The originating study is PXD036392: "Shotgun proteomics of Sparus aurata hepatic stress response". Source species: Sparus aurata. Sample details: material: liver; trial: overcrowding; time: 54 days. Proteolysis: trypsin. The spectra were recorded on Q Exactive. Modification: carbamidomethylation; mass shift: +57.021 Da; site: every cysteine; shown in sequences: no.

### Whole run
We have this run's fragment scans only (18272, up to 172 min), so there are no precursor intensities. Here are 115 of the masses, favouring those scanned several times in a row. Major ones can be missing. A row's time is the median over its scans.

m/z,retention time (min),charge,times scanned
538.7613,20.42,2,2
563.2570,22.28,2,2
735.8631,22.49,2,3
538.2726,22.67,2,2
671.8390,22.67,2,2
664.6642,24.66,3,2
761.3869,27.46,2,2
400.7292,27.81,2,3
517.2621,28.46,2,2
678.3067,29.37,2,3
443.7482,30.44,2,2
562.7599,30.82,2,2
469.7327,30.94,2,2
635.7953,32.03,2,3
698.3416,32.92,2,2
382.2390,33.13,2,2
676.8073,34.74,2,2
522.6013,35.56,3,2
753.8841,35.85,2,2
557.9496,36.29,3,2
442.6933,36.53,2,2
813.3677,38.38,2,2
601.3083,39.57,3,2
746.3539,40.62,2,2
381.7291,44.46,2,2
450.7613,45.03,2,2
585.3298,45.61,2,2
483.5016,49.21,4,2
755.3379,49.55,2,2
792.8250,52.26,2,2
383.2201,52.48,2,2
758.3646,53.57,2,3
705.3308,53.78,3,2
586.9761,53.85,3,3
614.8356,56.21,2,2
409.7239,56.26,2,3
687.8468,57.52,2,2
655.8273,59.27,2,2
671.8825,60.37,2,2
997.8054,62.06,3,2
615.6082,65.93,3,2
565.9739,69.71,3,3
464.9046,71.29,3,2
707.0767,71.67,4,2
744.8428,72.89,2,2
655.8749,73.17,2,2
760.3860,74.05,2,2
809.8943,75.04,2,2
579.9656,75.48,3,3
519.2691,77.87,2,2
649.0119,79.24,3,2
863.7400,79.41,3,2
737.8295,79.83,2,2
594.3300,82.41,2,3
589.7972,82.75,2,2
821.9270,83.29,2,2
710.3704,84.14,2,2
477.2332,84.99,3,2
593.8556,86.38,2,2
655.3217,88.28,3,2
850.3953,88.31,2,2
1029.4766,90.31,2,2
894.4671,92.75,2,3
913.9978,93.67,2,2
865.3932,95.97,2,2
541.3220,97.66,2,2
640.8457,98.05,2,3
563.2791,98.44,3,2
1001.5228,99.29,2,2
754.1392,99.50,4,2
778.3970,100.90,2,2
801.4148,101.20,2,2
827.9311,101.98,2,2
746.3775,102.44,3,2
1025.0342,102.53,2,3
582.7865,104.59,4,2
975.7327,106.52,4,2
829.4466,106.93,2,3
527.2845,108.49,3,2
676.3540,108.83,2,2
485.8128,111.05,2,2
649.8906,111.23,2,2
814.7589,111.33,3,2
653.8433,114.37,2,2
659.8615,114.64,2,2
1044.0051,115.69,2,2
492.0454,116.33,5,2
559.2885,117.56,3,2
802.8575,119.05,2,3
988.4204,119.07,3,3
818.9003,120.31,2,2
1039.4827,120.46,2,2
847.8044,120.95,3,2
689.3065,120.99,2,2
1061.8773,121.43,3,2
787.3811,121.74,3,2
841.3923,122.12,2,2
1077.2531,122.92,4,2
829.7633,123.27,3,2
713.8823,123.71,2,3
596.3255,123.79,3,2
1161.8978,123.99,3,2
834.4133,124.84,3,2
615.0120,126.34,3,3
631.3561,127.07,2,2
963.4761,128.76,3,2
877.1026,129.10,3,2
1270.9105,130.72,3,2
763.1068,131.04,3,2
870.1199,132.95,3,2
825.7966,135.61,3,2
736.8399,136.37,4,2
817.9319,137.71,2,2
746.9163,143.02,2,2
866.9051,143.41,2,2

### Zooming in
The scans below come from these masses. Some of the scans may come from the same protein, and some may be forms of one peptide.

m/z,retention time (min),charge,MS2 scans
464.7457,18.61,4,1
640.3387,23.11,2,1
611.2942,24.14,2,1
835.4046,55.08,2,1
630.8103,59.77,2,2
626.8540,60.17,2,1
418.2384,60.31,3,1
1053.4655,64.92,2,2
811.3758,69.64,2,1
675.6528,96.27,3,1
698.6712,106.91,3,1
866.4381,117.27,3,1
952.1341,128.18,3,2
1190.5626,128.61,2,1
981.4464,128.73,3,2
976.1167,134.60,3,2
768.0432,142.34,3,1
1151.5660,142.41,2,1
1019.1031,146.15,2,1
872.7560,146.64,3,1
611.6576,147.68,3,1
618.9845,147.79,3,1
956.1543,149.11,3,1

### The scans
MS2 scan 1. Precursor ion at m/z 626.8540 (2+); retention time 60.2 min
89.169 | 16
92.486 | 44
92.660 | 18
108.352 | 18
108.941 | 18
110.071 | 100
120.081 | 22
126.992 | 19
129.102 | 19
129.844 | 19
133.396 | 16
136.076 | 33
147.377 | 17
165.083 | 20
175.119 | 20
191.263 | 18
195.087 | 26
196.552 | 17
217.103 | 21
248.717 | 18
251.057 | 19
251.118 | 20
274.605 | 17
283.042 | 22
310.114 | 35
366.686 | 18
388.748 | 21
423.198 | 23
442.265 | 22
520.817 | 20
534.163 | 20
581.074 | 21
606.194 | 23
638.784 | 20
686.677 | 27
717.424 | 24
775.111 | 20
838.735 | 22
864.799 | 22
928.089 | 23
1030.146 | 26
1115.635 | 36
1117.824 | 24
Possible sequences:
#1 HGDLLILNTTR (0.99)
From: Probable imidazolonepropionase (AMDHD1, A0A671WWB4)
Interpreted peaks: 110.071 is immonium H; 1115.635 is y10; 310.114 is b3; 195.087 is b2; 717.424 is y6; 423.198 is b4; 442.265 is int(ILNT); 175.119 is y1

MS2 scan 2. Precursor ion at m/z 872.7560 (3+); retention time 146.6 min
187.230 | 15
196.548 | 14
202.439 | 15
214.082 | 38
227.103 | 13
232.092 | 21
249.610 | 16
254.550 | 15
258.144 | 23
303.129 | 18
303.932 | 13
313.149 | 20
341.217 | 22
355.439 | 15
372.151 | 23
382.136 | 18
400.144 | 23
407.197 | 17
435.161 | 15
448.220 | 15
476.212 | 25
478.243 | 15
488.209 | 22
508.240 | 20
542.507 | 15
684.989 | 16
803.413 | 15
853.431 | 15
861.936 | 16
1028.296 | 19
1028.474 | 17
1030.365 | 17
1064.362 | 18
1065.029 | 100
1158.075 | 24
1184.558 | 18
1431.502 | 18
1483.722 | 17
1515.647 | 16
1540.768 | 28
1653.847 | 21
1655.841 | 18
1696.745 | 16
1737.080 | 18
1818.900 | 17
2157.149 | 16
Possible sequences:
#1 SSGANAPSQYITAALRDLYETMEK (0.90)
From: Ubiquitin carboxyl-terminal hydrolase (USP14, A0A671Y160)
Interpreted peaks: 1065.029 is y18(2+); 214.082 is b3-H2O; 1540.768 is y13; 476.212 is int(PSQY); 258.144 is y2-H2O; 400.144 is b5-NH3; 488.209 is b6; 232.092 is b3; 1653.847 is y14; 313.149 is int(PSQ); 508.240 is y4; 1184.558 is y9; 303.129 is b4; 407.197 is y3

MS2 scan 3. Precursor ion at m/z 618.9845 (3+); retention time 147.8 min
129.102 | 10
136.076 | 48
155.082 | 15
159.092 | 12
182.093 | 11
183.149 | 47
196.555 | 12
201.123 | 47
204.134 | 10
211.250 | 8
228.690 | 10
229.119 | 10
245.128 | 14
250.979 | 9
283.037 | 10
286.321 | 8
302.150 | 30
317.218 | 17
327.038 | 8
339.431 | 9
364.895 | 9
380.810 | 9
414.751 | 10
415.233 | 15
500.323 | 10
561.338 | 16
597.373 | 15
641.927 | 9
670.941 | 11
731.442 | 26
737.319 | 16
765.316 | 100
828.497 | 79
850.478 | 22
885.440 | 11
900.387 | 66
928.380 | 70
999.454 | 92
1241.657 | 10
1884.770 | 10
Possible sequences:
#1 DIQAWEYVPLGPFLGK + a sodium ion in place of a proton (+21.982 Da) (site open) (0.90)
From: Fumarylacetoacetase (FAH, A0A671THB9)
Interpreted peaks: 765.316 is b6; 828.497 is y8; 928.380 is b7; 900.387 is a7; 136.076 is immonium Y; 201.123 is a2; 302.150 is int(GPF); 731.442 is y7; 317.218 is y3; 561.338 is y5; 737.319 is a6; 155.082 is int(GP); 415.233 is int(LGPF); 245.128 is int(PF); 159.092 is immonium W; 129.102 is y1-H2O; 229.119 is b2; 414.751 is y8(2+); 1241.657 is y11; 204.134 is y2

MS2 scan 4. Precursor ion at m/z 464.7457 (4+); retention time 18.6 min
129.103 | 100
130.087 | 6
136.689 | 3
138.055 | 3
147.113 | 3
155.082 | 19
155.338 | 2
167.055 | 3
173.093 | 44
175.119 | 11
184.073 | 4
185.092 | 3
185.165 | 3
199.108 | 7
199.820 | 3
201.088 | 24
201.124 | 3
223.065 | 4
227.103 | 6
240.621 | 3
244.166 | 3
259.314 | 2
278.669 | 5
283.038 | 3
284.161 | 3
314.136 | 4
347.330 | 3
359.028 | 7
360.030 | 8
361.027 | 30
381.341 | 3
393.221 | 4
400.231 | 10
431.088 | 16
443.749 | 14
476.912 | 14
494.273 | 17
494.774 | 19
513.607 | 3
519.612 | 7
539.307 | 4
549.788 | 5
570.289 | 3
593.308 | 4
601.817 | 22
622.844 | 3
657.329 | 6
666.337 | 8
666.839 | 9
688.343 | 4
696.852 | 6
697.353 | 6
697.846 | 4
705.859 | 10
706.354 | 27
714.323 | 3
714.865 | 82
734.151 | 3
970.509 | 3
Possible sequences:
#1 AEVKPESQTTTQRPQR (0.99)
From: GTPase activating protein (SH3 domain) binding protein 1 (G3BP1, A0A671US19)
Interpreted peaks: 714.865 is y12(2+); 173.093 is a2; 706.354 is y12-NH3(2+); 201.088 is b2; 601.817 is y10(2+); 494.774 is y8(2+)+i; 494.273 is y8(2+); 476.912 is y12(3+); 443.749 is y7(2+); 175.119 is y1; 400.231 is y3; 705.859 is y12-H2O(2+); 666.839 is y11(2+)+i; 666.337 is y11(2+); 519.612 is y13(3+); 199.108 is int(PE-CO); 657.329 is y11-H2O(2+); 227.103 is int(PE); 549.788 is y9-NH3(2+); 278.669 is y4(2+); 314.136 is int(PES); 539.307 is y4-NH3; 593.308 is y10-NH3(2+); 393.221 is y6(2+); 970.509 is y8-NH3

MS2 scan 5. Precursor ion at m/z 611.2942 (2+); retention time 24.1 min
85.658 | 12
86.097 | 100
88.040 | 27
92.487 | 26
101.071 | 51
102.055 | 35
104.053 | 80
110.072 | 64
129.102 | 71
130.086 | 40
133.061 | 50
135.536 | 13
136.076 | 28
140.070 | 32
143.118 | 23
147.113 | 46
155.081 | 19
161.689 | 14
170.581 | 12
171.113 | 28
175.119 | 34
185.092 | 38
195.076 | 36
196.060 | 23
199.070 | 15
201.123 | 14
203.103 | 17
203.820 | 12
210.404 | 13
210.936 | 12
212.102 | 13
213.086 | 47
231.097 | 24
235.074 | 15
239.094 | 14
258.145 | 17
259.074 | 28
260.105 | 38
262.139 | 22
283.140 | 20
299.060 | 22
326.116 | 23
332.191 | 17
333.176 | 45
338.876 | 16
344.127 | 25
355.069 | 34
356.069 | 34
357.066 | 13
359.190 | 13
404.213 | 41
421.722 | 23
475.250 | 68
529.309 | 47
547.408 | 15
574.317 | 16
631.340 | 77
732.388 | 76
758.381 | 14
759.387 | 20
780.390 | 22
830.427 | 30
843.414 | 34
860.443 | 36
Possible sequences:
#1 ETMQTGVAAADK (0.99)
From: Porphobilinogen deaminase (HMBS, A0A671UJS0)
Interpreted peaks: 104.053 is immonium M; 631.340 is y7; 732.388 is y8; 129.102 is y1-H2O; 475.250 is y5; 101.071 is immonium Q; 213.086 is b2-H2O; 147.113 is y1; 333.176 is y3; 404.213 is y4; 130.086 is y1-NH3; 860.443 is y9; 102.055 is a1; 843.414 is y9-NH3; 88.040 is immonium D; 344.127 is b3-H2O; 231.097 is b2; 421.722 is y9-H2O(2+); 262.139 is y2; 203.103 is a2; 258.145 is int(TGV); 574.317 is y6

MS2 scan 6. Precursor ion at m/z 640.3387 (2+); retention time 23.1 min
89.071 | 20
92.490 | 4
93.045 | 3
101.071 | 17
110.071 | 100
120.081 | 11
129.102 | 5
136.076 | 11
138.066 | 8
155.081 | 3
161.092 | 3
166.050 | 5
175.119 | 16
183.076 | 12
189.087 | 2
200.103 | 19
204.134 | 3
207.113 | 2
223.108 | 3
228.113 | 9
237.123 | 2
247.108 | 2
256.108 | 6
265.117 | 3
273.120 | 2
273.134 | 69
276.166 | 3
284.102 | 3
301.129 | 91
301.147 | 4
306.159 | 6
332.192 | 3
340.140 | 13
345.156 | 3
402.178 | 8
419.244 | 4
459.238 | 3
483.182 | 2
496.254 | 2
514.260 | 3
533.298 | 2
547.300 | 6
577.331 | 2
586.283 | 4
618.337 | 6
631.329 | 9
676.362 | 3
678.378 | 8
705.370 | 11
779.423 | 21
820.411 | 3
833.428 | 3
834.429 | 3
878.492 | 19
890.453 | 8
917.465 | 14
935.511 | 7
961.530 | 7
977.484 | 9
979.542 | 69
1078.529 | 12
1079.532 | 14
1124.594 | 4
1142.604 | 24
Possible sequences:
#1 HYTVTTTTVTR (0.99)
From: Junction plakoglobin a (JUP, A0A671TTF4)
Interpreted peaks: 110.071 is immonium H; 301.129 is b2; 273.134 is a2; 979.542 is y9; 1142.604 is y10; 779.423 is y7; 878.492 is y8; 175.119 is y1; 136.076 is immonium Y; 631.329 is prec-H2O(2+); 402.178 is b3; 678.378 is y6; 961.530 is y9-H2O; 1124.594 is y10-H2O; 265.117 is int(YT); 276.166 is y2; 577.331 is y5; 247.108 is int(YT-H2O); 237.123 is int(YT-CO)
Probably co-isolated: AQTSGQSAQIMR/2 at m/z 639.32, with 200.103 is b2; 306.159 is y2; 419.244 is y3; 547.300 is y4; 618.337 is y5; 705.370 is y6; 833.428 is y7; 890.453 is y8; 977.484 is y9; 1078.529 is y10

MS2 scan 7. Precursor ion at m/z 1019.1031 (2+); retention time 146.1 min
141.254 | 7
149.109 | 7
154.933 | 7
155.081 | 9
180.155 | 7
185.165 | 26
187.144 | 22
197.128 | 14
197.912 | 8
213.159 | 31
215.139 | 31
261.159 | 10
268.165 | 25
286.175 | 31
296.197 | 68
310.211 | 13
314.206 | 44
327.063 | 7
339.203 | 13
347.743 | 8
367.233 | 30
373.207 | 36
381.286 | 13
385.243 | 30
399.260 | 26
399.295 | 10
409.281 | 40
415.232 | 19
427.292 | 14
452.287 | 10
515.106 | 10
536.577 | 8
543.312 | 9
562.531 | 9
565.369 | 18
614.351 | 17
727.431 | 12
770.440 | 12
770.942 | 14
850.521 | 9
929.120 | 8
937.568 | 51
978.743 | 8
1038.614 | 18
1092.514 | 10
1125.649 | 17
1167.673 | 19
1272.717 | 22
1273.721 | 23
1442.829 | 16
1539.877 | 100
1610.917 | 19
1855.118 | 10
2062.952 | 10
Possible sequences:
#1 VITIAPGLFSTPLLAGLPEK (0.99)
From: 3-hydroxyacyl-CoA dehydrogenase type-2 (HSD17B10, A0A671VGZ6)
Interpreted peaks: 1539.877 is y15; 296.197 is b3-H2O; 937.568 is y9; 314.206 is b3; 409.281 is b4-H2O; 373.207 is y3; 215.139 is int(IT); 213.159 is b2; 286.175 is int(TIA); 399.260 is int(ITIA); 185.165 is a2; 268.165 is int(PGL); 1273.721 is y12+i; 1272.717 is y12; 187.144 is int(IT-CO); 415.232 is int(PGLF); 1610.917 is y16; 565.369 is int(PLLAGL); 1038.614 is y10; 1125.649 is y11; 614.351 is y6; 1442.829 is y14; 427.292 is b4; 770.942 is y15(2+)+i; 197.128 is int(IT-H2O); 339.203 is int(IAPG); 770.440 is y15(2+); 727.431 is y7; 452.287 is int(PLLAG); 261.159 is int(LF); 399.295 is a4; 155.081 is int(PG); 543.312 is y5

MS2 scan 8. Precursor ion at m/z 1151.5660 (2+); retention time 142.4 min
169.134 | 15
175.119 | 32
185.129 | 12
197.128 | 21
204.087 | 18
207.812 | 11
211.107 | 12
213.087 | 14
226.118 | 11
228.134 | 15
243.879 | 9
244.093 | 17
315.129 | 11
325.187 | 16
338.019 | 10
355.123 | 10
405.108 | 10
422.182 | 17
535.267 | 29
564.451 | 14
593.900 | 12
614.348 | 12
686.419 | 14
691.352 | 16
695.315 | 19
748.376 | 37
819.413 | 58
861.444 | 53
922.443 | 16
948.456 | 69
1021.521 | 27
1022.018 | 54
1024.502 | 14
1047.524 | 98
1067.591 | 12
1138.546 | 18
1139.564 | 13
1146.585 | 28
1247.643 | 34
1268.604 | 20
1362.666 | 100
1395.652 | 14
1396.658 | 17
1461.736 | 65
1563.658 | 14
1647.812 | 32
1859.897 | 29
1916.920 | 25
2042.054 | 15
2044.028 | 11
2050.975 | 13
Possible sequences:
#1 VQGTGPDWVDTVVEAGGVLCSR (0.99)
From: Pyruvate kinase (PKLR, A0A671X2R5)
Interpreted peaks: 1362.666 is y13; 1047.524 is y10; 948.456 is y9; 1461.736 is y14; 819.413 is y8; 748.376 is y7; 1247.643 is y12; 1647.812 is y15; 175.119 is y1; 1859.897 is y17; 535.267 is y4; 1146.585 is y11; 1916.920 is y18; 422.182 is y3; 922.443 is b9-H2O; 691.352 is y6; 228.134 is b2; 213.087 is int(PD); 211.107 is b2-NH3; 315.129 is int(EAGG)

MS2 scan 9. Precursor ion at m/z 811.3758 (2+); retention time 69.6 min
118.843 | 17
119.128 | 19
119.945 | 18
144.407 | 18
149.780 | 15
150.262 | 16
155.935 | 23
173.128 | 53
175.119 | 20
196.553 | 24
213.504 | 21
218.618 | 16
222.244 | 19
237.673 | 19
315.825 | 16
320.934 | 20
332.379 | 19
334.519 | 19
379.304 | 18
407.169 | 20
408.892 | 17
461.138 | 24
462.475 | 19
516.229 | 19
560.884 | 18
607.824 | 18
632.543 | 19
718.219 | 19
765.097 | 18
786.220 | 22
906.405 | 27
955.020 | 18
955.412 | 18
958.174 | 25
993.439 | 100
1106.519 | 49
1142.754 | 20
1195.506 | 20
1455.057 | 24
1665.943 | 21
Possible sequences:
#1 SLEDAISSDTSGHFR (0.90)
From: Annexin (LOC115571266, A0A671XDR7)
Interpreted peaks: 993.439 is y9; 173.128 is a2; 1106.519 is y10; 906.405 is y8; 175.119 is y1; 516.229 is b5

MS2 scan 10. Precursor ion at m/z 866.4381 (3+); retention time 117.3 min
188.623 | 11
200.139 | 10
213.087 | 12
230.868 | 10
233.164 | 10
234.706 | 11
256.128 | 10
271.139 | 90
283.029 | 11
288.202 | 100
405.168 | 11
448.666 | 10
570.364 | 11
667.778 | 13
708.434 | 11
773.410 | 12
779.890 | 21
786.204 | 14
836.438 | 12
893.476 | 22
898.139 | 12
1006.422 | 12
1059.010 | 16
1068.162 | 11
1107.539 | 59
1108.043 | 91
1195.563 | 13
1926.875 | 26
Possible sequences:
#1 GVNLPGCDLIGLQAVSERDEADLR (0.90)
From: Pyruvate kinase (PKLR, A0A671X2R5)
Interpreted peaks: 288.202 is y2; 1108.043 is y20(2+)+i; 271.139 is b3; 1107.539 is y20(2+); 779.890 is y14(2+); 1059.010 is y19(2+); 836.438 is y15(2+)

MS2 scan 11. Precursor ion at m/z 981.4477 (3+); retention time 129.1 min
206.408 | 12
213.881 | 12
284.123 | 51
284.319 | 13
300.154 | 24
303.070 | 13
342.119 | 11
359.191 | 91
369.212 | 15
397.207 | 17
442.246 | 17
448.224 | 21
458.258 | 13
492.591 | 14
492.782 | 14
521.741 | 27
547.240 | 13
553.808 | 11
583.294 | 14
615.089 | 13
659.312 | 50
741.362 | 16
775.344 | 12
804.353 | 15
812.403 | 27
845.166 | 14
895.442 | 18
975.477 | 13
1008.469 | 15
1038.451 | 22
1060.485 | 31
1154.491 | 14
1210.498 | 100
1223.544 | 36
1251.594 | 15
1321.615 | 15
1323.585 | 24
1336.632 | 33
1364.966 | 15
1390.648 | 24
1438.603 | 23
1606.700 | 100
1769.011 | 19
Possible sequences:
#1 AFVHQSAATM(+15.99)YLPADIGDYTDFYSSR (0.90)
From: Fumarylacetoacetase (FAH, A0A671THB9)
Interpreted peaks: 1210.498 is y10; 1606.700 is y14; 284.123 is int(PAD); 659.312 is y5; 1223.544 is b11; 1336.632 is b12; 1060.485 is b10; 812.403 is b8; 521.741 is b10-H2O(2+); 300.154 is int(ADI); 1323.585 is y11; 1438.603 is y12; 1038.451 is y8; 448.224 is b9-H2O(2+); 397.207 is int(LPAD); 741.362 is b7; 583.294 is b5

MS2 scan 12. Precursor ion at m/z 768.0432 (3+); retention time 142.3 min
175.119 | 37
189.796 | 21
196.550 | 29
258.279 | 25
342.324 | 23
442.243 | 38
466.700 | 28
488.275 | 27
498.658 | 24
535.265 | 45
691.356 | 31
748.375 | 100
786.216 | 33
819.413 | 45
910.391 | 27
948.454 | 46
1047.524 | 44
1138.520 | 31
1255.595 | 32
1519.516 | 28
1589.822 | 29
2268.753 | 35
The same neutral mass as scan 8, in a different charge state and at about the same time. Recurring here: that scan's y1, y4, y6, y7, y8, y9 and y10.
Possible sequences:
#1 VQGTGPDWVDTVVEAGGVLCSR (0.90)
From: Pyruvate kinase (PKLR, A0A671X2R5)
Interpreted peaks: 748.375 is y7; 948.454 is y9; 819.413 is y8; 535.265 is y4; 1047.524 is y10; 175.119 is y1; 1255.595 is b12; 691.356 is y6; 1138.520 is b11-H2O

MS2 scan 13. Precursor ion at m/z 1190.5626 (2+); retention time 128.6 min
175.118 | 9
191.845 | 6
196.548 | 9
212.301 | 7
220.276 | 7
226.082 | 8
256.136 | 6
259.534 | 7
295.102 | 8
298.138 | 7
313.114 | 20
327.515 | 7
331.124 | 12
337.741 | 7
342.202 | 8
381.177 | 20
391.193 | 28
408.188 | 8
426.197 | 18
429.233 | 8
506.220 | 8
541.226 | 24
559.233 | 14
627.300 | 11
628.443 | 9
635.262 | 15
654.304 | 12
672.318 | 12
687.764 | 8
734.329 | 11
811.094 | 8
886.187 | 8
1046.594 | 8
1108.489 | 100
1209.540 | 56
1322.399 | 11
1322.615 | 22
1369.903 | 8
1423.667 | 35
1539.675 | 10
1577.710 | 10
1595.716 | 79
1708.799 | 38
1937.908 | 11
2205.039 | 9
Possible sequences:
#1 ENSIDILGDTITPYNVEDSER (0.99)
From: CXXC motif containing zinc binding protein (CZIB, A0A671UP49)
Interpreted peaks: 1108.489 is y9; 1595.716 is y14; 1209.540 is y10; 1708.799 is y15; 1423.667 is y12; 391.193 is y3; 541.226 is b5-H2O; 1322.615 is y11; 313.114 is b3-H2O; 426.197 is b4-H2O; 635.262 is y5; 559.233 is b5; 331.124 is b3; 654.304 is b6-H2O; 672.318 is b6; 734.329 is y6; 1577.710 is y14-H2O; 175.118 is y1; 429.233 is int(SIDI); 342.202 is int(IDI); 506.220 is y4; 226.082 is b2-H2O

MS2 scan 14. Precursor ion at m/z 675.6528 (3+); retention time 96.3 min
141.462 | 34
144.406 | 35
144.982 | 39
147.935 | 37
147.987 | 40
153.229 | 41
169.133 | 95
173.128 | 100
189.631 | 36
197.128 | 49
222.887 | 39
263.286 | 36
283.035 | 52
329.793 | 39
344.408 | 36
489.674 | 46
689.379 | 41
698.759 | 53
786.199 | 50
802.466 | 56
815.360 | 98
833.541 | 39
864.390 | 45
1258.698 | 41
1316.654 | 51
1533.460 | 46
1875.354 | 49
Possible sequences: unknown

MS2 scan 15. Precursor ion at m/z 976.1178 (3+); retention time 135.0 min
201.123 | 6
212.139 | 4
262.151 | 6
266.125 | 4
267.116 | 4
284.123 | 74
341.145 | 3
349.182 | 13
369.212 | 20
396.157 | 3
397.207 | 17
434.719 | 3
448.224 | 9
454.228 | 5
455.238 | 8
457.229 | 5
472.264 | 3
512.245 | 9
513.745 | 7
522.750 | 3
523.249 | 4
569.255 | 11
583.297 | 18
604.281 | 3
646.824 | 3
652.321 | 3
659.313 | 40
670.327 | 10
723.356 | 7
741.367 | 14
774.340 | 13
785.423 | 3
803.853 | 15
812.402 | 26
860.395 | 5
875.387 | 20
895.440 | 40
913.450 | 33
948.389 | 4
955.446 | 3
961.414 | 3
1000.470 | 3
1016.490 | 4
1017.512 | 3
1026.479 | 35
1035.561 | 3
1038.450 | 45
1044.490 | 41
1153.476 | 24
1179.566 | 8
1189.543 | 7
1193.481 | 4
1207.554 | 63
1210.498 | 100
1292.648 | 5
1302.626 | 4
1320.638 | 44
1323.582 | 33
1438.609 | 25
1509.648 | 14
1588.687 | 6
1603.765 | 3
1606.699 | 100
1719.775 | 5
Compared with scan 11, this peptide measures about 15.99 Da lighter. The peaks in common include scan 11's b7, b8, y5, y8, y10, y11, y12 and y14. Shifted by that mass: that scan's b10 to 1044.490, b11 to 1207.554, b12 to 1320.638.
Possible sequences:
#1 AFVHQSAATMYLPADIGDYTDFYSSR (0.99)
From: Fumarylacetoacetase (FAH, A0A671THB9)
Interpreted peaks: 1606.699 is y14; 1210.498 is y10; 284.123 is int(PAD); 1207.554 is b11; 1038.450 is y8; 1320.638 is b12; 1044.490 is b10; 659.313 is y5; 895.440 is b9-H2O; 1026.479 is b19(2+); 913.450 is b9; 1323.582 is y11; 812.402 is b8; 1438.609 is y12; 1153.476 is y9; 875.387 is y7; 583.297 is b5; 397.207 is int(LPAD); 803.853 is y14(2+); 741.367 is b7; 1509.648 is y13; 349.182 is y3; 774.340 is y6; 569.255 is int(PADIGD); 670.327 is b6; 512.245 is y4; 448.224 is b9-H2O(2+); 455.238 is b4; 1179.566 is a11; 723.356 is b7-H2O; 513.745 is b10-H2O(2+); 1189.543 is b11-H2O; 262.151 is y2; 1588.687 is y14-H2O; 860.395 is y15(2+); 457.229 is b9(2+); 1292.648 is a12; 454.228 is int(PADIG); 1719.775 is y15; 1193.481 is y10-NH3; 523.249 is b10(2+)+i; 1302.626 is b12-H2O; 266.125 is int(HQ); 1016.490 is a10; 1603.765 is b15; 652.321 is b6-H2O; 522.750 is b10(2+); 604.281 is b11(2+); 396.157 is int(TMY)

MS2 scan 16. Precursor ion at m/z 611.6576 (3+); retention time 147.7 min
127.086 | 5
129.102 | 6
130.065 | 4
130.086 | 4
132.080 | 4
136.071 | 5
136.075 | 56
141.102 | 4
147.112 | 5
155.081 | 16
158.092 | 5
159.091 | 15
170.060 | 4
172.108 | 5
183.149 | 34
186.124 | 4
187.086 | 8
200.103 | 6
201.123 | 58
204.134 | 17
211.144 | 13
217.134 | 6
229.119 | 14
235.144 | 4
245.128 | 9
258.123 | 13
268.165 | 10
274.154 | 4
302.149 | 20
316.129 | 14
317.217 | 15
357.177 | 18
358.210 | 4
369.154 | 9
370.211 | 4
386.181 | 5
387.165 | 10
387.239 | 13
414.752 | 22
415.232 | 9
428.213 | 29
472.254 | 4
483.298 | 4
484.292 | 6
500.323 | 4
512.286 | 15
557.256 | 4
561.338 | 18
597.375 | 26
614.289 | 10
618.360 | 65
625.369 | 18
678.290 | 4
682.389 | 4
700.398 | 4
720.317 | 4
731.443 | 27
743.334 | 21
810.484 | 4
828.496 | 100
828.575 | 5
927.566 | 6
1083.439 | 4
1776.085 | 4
Compared with scan 3, the neutral mass is about 21.98 Da lighter. Recurring here: scan 3's b2, y2, y3, y5, y7, y8 and y8(2+). Moved by the same mass: that scan's b6 to 743.334.
Possible sequences:
#1 DIQAWEYVPLGPFLGK (0.99)
From: Fumarylacetoacetase (FAH, A0A671THB9)
Interpreted peaks: 828.496 is y8; 618.360 is y6; 201.123 is a2; 136.075 is immonium Y; 183.149 is int(PL-CO); 428.213 is b4; 731.443 is y7; 414.752 is y8(2+); 743.334 is b6; 302.149 is int(GPF); 357.177 is b3; 625.369 is int(PLGPFL); 561.338 is y5; 204.134 is y2; 155.081 is int(GP); 317.217 is y3; 159.091 is immonium W; 512.286 is int(PLGPF); 316.129 is int(WE); 229.119 is b2; 258.123 is int(AW); 211.144 is int(PL); 614.289 is b5; 268.165 is int(PLG); 387.165 is int(AWE); 415.232 is int(LGPF); 369.154 is int(AWE-H2O); 245.128 is int(PF); 927.566 is y9; 200.103 is int(QA); 217.134 is int(PF-CO); 129.102 is y1-H2O; 172.108 is int(QA-CO); 127.086 is int(GP-CO); 147.112 is y1; 386.181 is int(QAW); 130.086 is y1-NH3; 186.124 is y2-H2O; 358.210 is int(PFL)

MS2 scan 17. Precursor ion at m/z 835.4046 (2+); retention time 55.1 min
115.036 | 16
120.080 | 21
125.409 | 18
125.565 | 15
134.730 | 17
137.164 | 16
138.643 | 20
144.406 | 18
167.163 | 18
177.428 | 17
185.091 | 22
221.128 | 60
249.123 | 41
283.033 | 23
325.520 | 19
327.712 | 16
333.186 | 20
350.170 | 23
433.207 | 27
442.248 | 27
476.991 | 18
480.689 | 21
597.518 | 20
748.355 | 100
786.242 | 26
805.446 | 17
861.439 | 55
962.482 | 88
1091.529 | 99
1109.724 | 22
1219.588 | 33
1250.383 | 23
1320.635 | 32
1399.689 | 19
Possible sequences:
#1 TFTTQETITNAESAR (0.99)
From: Glucose-6-phosphate isomerase (GPI, A0A671TGH4)
Interpreted peaks: 748.355 is y7; 1091.529 is y10; 962.482 is y9; 221.128 is a2; 861.439 is y8; 249.123 is b2; 1219.588 is y11; 1320.635 is y12; 433.207 is b4-H2O; 350.170 is b3; 120.080 is immonium F; 333.186 is y3

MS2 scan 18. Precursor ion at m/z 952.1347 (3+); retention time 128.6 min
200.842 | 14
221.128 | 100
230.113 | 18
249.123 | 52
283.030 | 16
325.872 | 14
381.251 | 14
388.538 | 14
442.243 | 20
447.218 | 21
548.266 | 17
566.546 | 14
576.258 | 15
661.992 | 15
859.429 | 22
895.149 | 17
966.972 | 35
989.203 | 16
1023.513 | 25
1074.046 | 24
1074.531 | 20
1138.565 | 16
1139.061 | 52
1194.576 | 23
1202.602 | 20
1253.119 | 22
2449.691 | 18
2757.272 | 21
Possible sequences:
#1 TFTTQETITNAESARDWLLQTANDK (0.90)
From: Glucose-6-phosphate isomerase (GPI, A0A671TGH4)
Interpreted peaks: 221.128 is a2; 249.123 is b2; 966.972 is y17(2+); 1023.513 is b9; 1074.046 is y19(2+); 859.429 is y15(2+); 1253.119 is y22(2+); 447.218 is y4; 1202.602 is y21(2+); 230.113 is int(TQ); 548.266 is y5; 1138.565 is y20(2+)

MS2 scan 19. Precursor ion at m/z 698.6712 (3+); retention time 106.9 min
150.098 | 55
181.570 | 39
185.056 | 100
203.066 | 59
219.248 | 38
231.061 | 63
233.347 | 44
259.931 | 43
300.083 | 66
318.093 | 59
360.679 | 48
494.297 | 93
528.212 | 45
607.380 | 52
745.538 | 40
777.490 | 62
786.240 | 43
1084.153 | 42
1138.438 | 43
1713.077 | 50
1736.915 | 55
Possible sequences:
#1 DDSAVTSHDSSTNGLISFLK (0.90)
From: Glucose-6-phosphate isomerase (GPI, A0A671TGH4)
Interpreted peaks: 494.297 is y4; 300.083 is b3-H2O; 231.061 is b2; 777.490 is y7; 318.093 is b3; 203.066 is a2; 607.380 is y5

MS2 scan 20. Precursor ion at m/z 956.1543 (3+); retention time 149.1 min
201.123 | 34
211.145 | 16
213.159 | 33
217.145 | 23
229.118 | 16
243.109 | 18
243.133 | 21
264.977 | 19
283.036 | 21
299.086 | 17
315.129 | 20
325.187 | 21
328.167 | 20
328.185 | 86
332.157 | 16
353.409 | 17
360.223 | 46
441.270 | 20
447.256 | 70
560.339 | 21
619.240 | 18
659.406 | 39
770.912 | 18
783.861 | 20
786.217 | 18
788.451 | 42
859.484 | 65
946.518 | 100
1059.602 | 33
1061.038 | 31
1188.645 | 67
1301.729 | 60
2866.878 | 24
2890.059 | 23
Possible sequences:
#1 LVDISYGGENGFNQAIELSAEVLSNVK (0.99)
From: Eukaryotic peptide chain release factor subunit 1 (ETF1, A0A671U9C0)
Interpreted peaks: 946.518 is y9; 328.185 is b3; 447.256 is y4; 1188.645 is y11; 859.484 is y8; 1301.729 is y12; 360.223 is y3; 788.451 is y7; 659.406 is y6; 201.123 is int(IS); 1059.602 is y10; 213.159 is b2; 243.133 is int(IE); 560.339 is y5; 441.270 is b4; 243.109 is int(NQ); 229.118 is int(DI)

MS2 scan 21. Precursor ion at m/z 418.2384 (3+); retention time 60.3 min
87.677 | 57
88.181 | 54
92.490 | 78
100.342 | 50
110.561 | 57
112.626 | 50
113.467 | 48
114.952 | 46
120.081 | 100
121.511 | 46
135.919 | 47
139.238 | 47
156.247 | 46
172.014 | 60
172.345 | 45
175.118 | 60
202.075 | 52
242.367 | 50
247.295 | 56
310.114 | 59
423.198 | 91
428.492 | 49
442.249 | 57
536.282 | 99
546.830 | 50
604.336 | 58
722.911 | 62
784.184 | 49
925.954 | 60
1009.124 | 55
The same neutral mass as scan 1, in a different charge state and at about the same time. Recurring here: scan 1's b3, b4 and y1.
Possible sequences:
#1 HGDLLILNTTR (0.99)
From: Probable imidazolonepropionase (AMDHD1, A0A671WWB4)
Interpreted peaks: 536.282 is b5; 423.198 is b4; 175.118 is y1; 310.114 is b3; 604.336 is y5

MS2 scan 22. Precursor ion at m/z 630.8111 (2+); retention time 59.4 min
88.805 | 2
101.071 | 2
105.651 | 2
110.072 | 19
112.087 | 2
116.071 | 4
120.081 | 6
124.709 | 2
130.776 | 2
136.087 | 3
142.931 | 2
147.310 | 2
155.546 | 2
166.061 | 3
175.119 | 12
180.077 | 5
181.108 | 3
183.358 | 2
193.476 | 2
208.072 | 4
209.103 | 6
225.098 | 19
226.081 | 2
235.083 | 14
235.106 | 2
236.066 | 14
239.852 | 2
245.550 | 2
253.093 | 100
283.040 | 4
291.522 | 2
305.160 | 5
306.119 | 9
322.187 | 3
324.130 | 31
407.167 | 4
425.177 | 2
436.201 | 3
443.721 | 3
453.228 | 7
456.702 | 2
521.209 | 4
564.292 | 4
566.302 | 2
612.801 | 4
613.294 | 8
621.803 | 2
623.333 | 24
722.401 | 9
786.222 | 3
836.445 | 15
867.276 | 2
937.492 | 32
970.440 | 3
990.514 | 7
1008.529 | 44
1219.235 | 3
Possible sequences:
#1 DHATNVGIMFR (0.99)
From: Fumarylacetoacetase (FAH, A0A671THB9)
Interpreted peaks: 253.093 is b2; 1008.529 is y9; 937.492 is y8; 324.130 is b3; 623.333 is y5; 110.072 is immonium H; 225.098 is a2; 836.445 is y7; 235.083 is b2-H2O; 175.119 is y1; 722.401 is y6; 306.119 is b3-H2O; 453.228 is y3; 990.514 is y9-H2O; 120.081 is immonium F; 209.103 is int(HA); 305.160 is y2-NH3; 564.292 is y10-H2O(2+); 521.209 is b5-H2O; 407.167 is b4-H2O; 436.201 is y3-NH3; 181.108 is int(HA-CO); 322.187 is y2; 112.087 is immonium R-NH3; 621.803 is prec-H2O(2+); 425.177 is b4

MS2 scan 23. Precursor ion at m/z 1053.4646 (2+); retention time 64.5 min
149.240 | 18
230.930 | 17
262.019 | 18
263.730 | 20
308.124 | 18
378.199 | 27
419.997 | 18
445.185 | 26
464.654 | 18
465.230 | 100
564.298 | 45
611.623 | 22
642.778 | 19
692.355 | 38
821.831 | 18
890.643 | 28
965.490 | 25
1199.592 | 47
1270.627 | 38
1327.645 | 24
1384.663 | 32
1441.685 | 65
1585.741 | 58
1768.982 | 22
Possible sequences:
#1 GGSMGMGSGGGAFSSSVQVSSSGK (0.90)
From: Keratin 18a, tandem duplicate 1 (LOC115585319, A0A671U6B7) (or a close relative)
Interpreted peaks: 465.230 is y5; 1441.685 is y16; 1585.741 is y18; 1199.592 is y12; 564.298 is y6; 1270.627 is y13; 692.355 is y7; 1384.663 is y15; 378.199 is y4; 965.490 is y10; 1327.645 is y14

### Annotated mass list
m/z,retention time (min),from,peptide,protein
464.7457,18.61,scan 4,AEVKPESQTTTQRPQR,G3BP1
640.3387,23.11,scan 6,HYTVTTTTVTR,JUP
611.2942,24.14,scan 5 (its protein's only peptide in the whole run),ETMQTGVAAADK,HMBS (rests on one peptide)
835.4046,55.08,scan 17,TFTTQETITNAESAR,GPI
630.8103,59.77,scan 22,DHATNVGIMFR,FAH
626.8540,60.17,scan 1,HGDLLILNTTR,AMDHD1
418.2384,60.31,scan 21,HGDLLILNTTR,AMDHD1
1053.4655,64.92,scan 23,GGSMGMGSGGGAFSSSVQVSSSGK,"Keratin 18a, tandem duplicate 1 (A0A671U6B7) (or a close relative)"
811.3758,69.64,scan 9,SLEDAISSDTSGHFR,Annexin (A0A671XDR7)
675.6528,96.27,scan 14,unassigned,-
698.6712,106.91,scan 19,DDSAVTSHDSSTNGLISFLK,GPI
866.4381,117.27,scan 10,GVNLPGCDLIGLQAVSERDEADLR,PKLR
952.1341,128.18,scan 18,TFTTQETITNAESARDWLLQTANDK,GPI
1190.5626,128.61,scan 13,ENSIDILGDTITPYNVEDSER,CZIB
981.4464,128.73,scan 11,AFVHQSAATM(+15.99)YLPADIGDYTDFYSSR,FAH
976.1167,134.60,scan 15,AFVHQSAATMYLPADIGDYTDFYSSR,FAH
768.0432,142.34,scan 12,VQGTGPDWVDTVVEAGGVLCSR,PKLR
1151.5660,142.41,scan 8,VQGTGPDWVDTVVEAGGVLCSR,PKLR
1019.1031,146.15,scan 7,VITIAPGLFSTPLLAGLPEK,HSD17B10
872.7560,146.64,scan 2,SSGANAPSQYITAALRDLYETMEK,USP14
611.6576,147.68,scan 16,DIQAWEYVPLGPFLGK,FAH
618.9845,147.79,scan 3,DIQAWEYVPLGPFLGK with a sodium ion in place of a proton (+21.982 Da) (unlocalised),FAH
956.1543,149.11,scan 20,LVDISYGGENGFNQAIELSAEVLSNVK,ETF1

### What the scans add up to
- Scans 3, 11, 15, 16 and 22: 3 peptides of Fumarylacetoacetase (FAH, A0A671THB9). These scans cover residues 106-142 and 238-253 of its 418 residues.
- Scans 8, 10 and 12: 2 peptides of Pyruvate kinase (PKLR, A0A671X2R5). These scans cover residues 234-255 and 257-280 of its 581 residues.
- Scans 17, 18 and 19: 3 peptides of Glucose-6-phosphate isomerase (GPI, A0A671TGH4). These scans cover residues 209-233 and 534-553 of its 557 residues.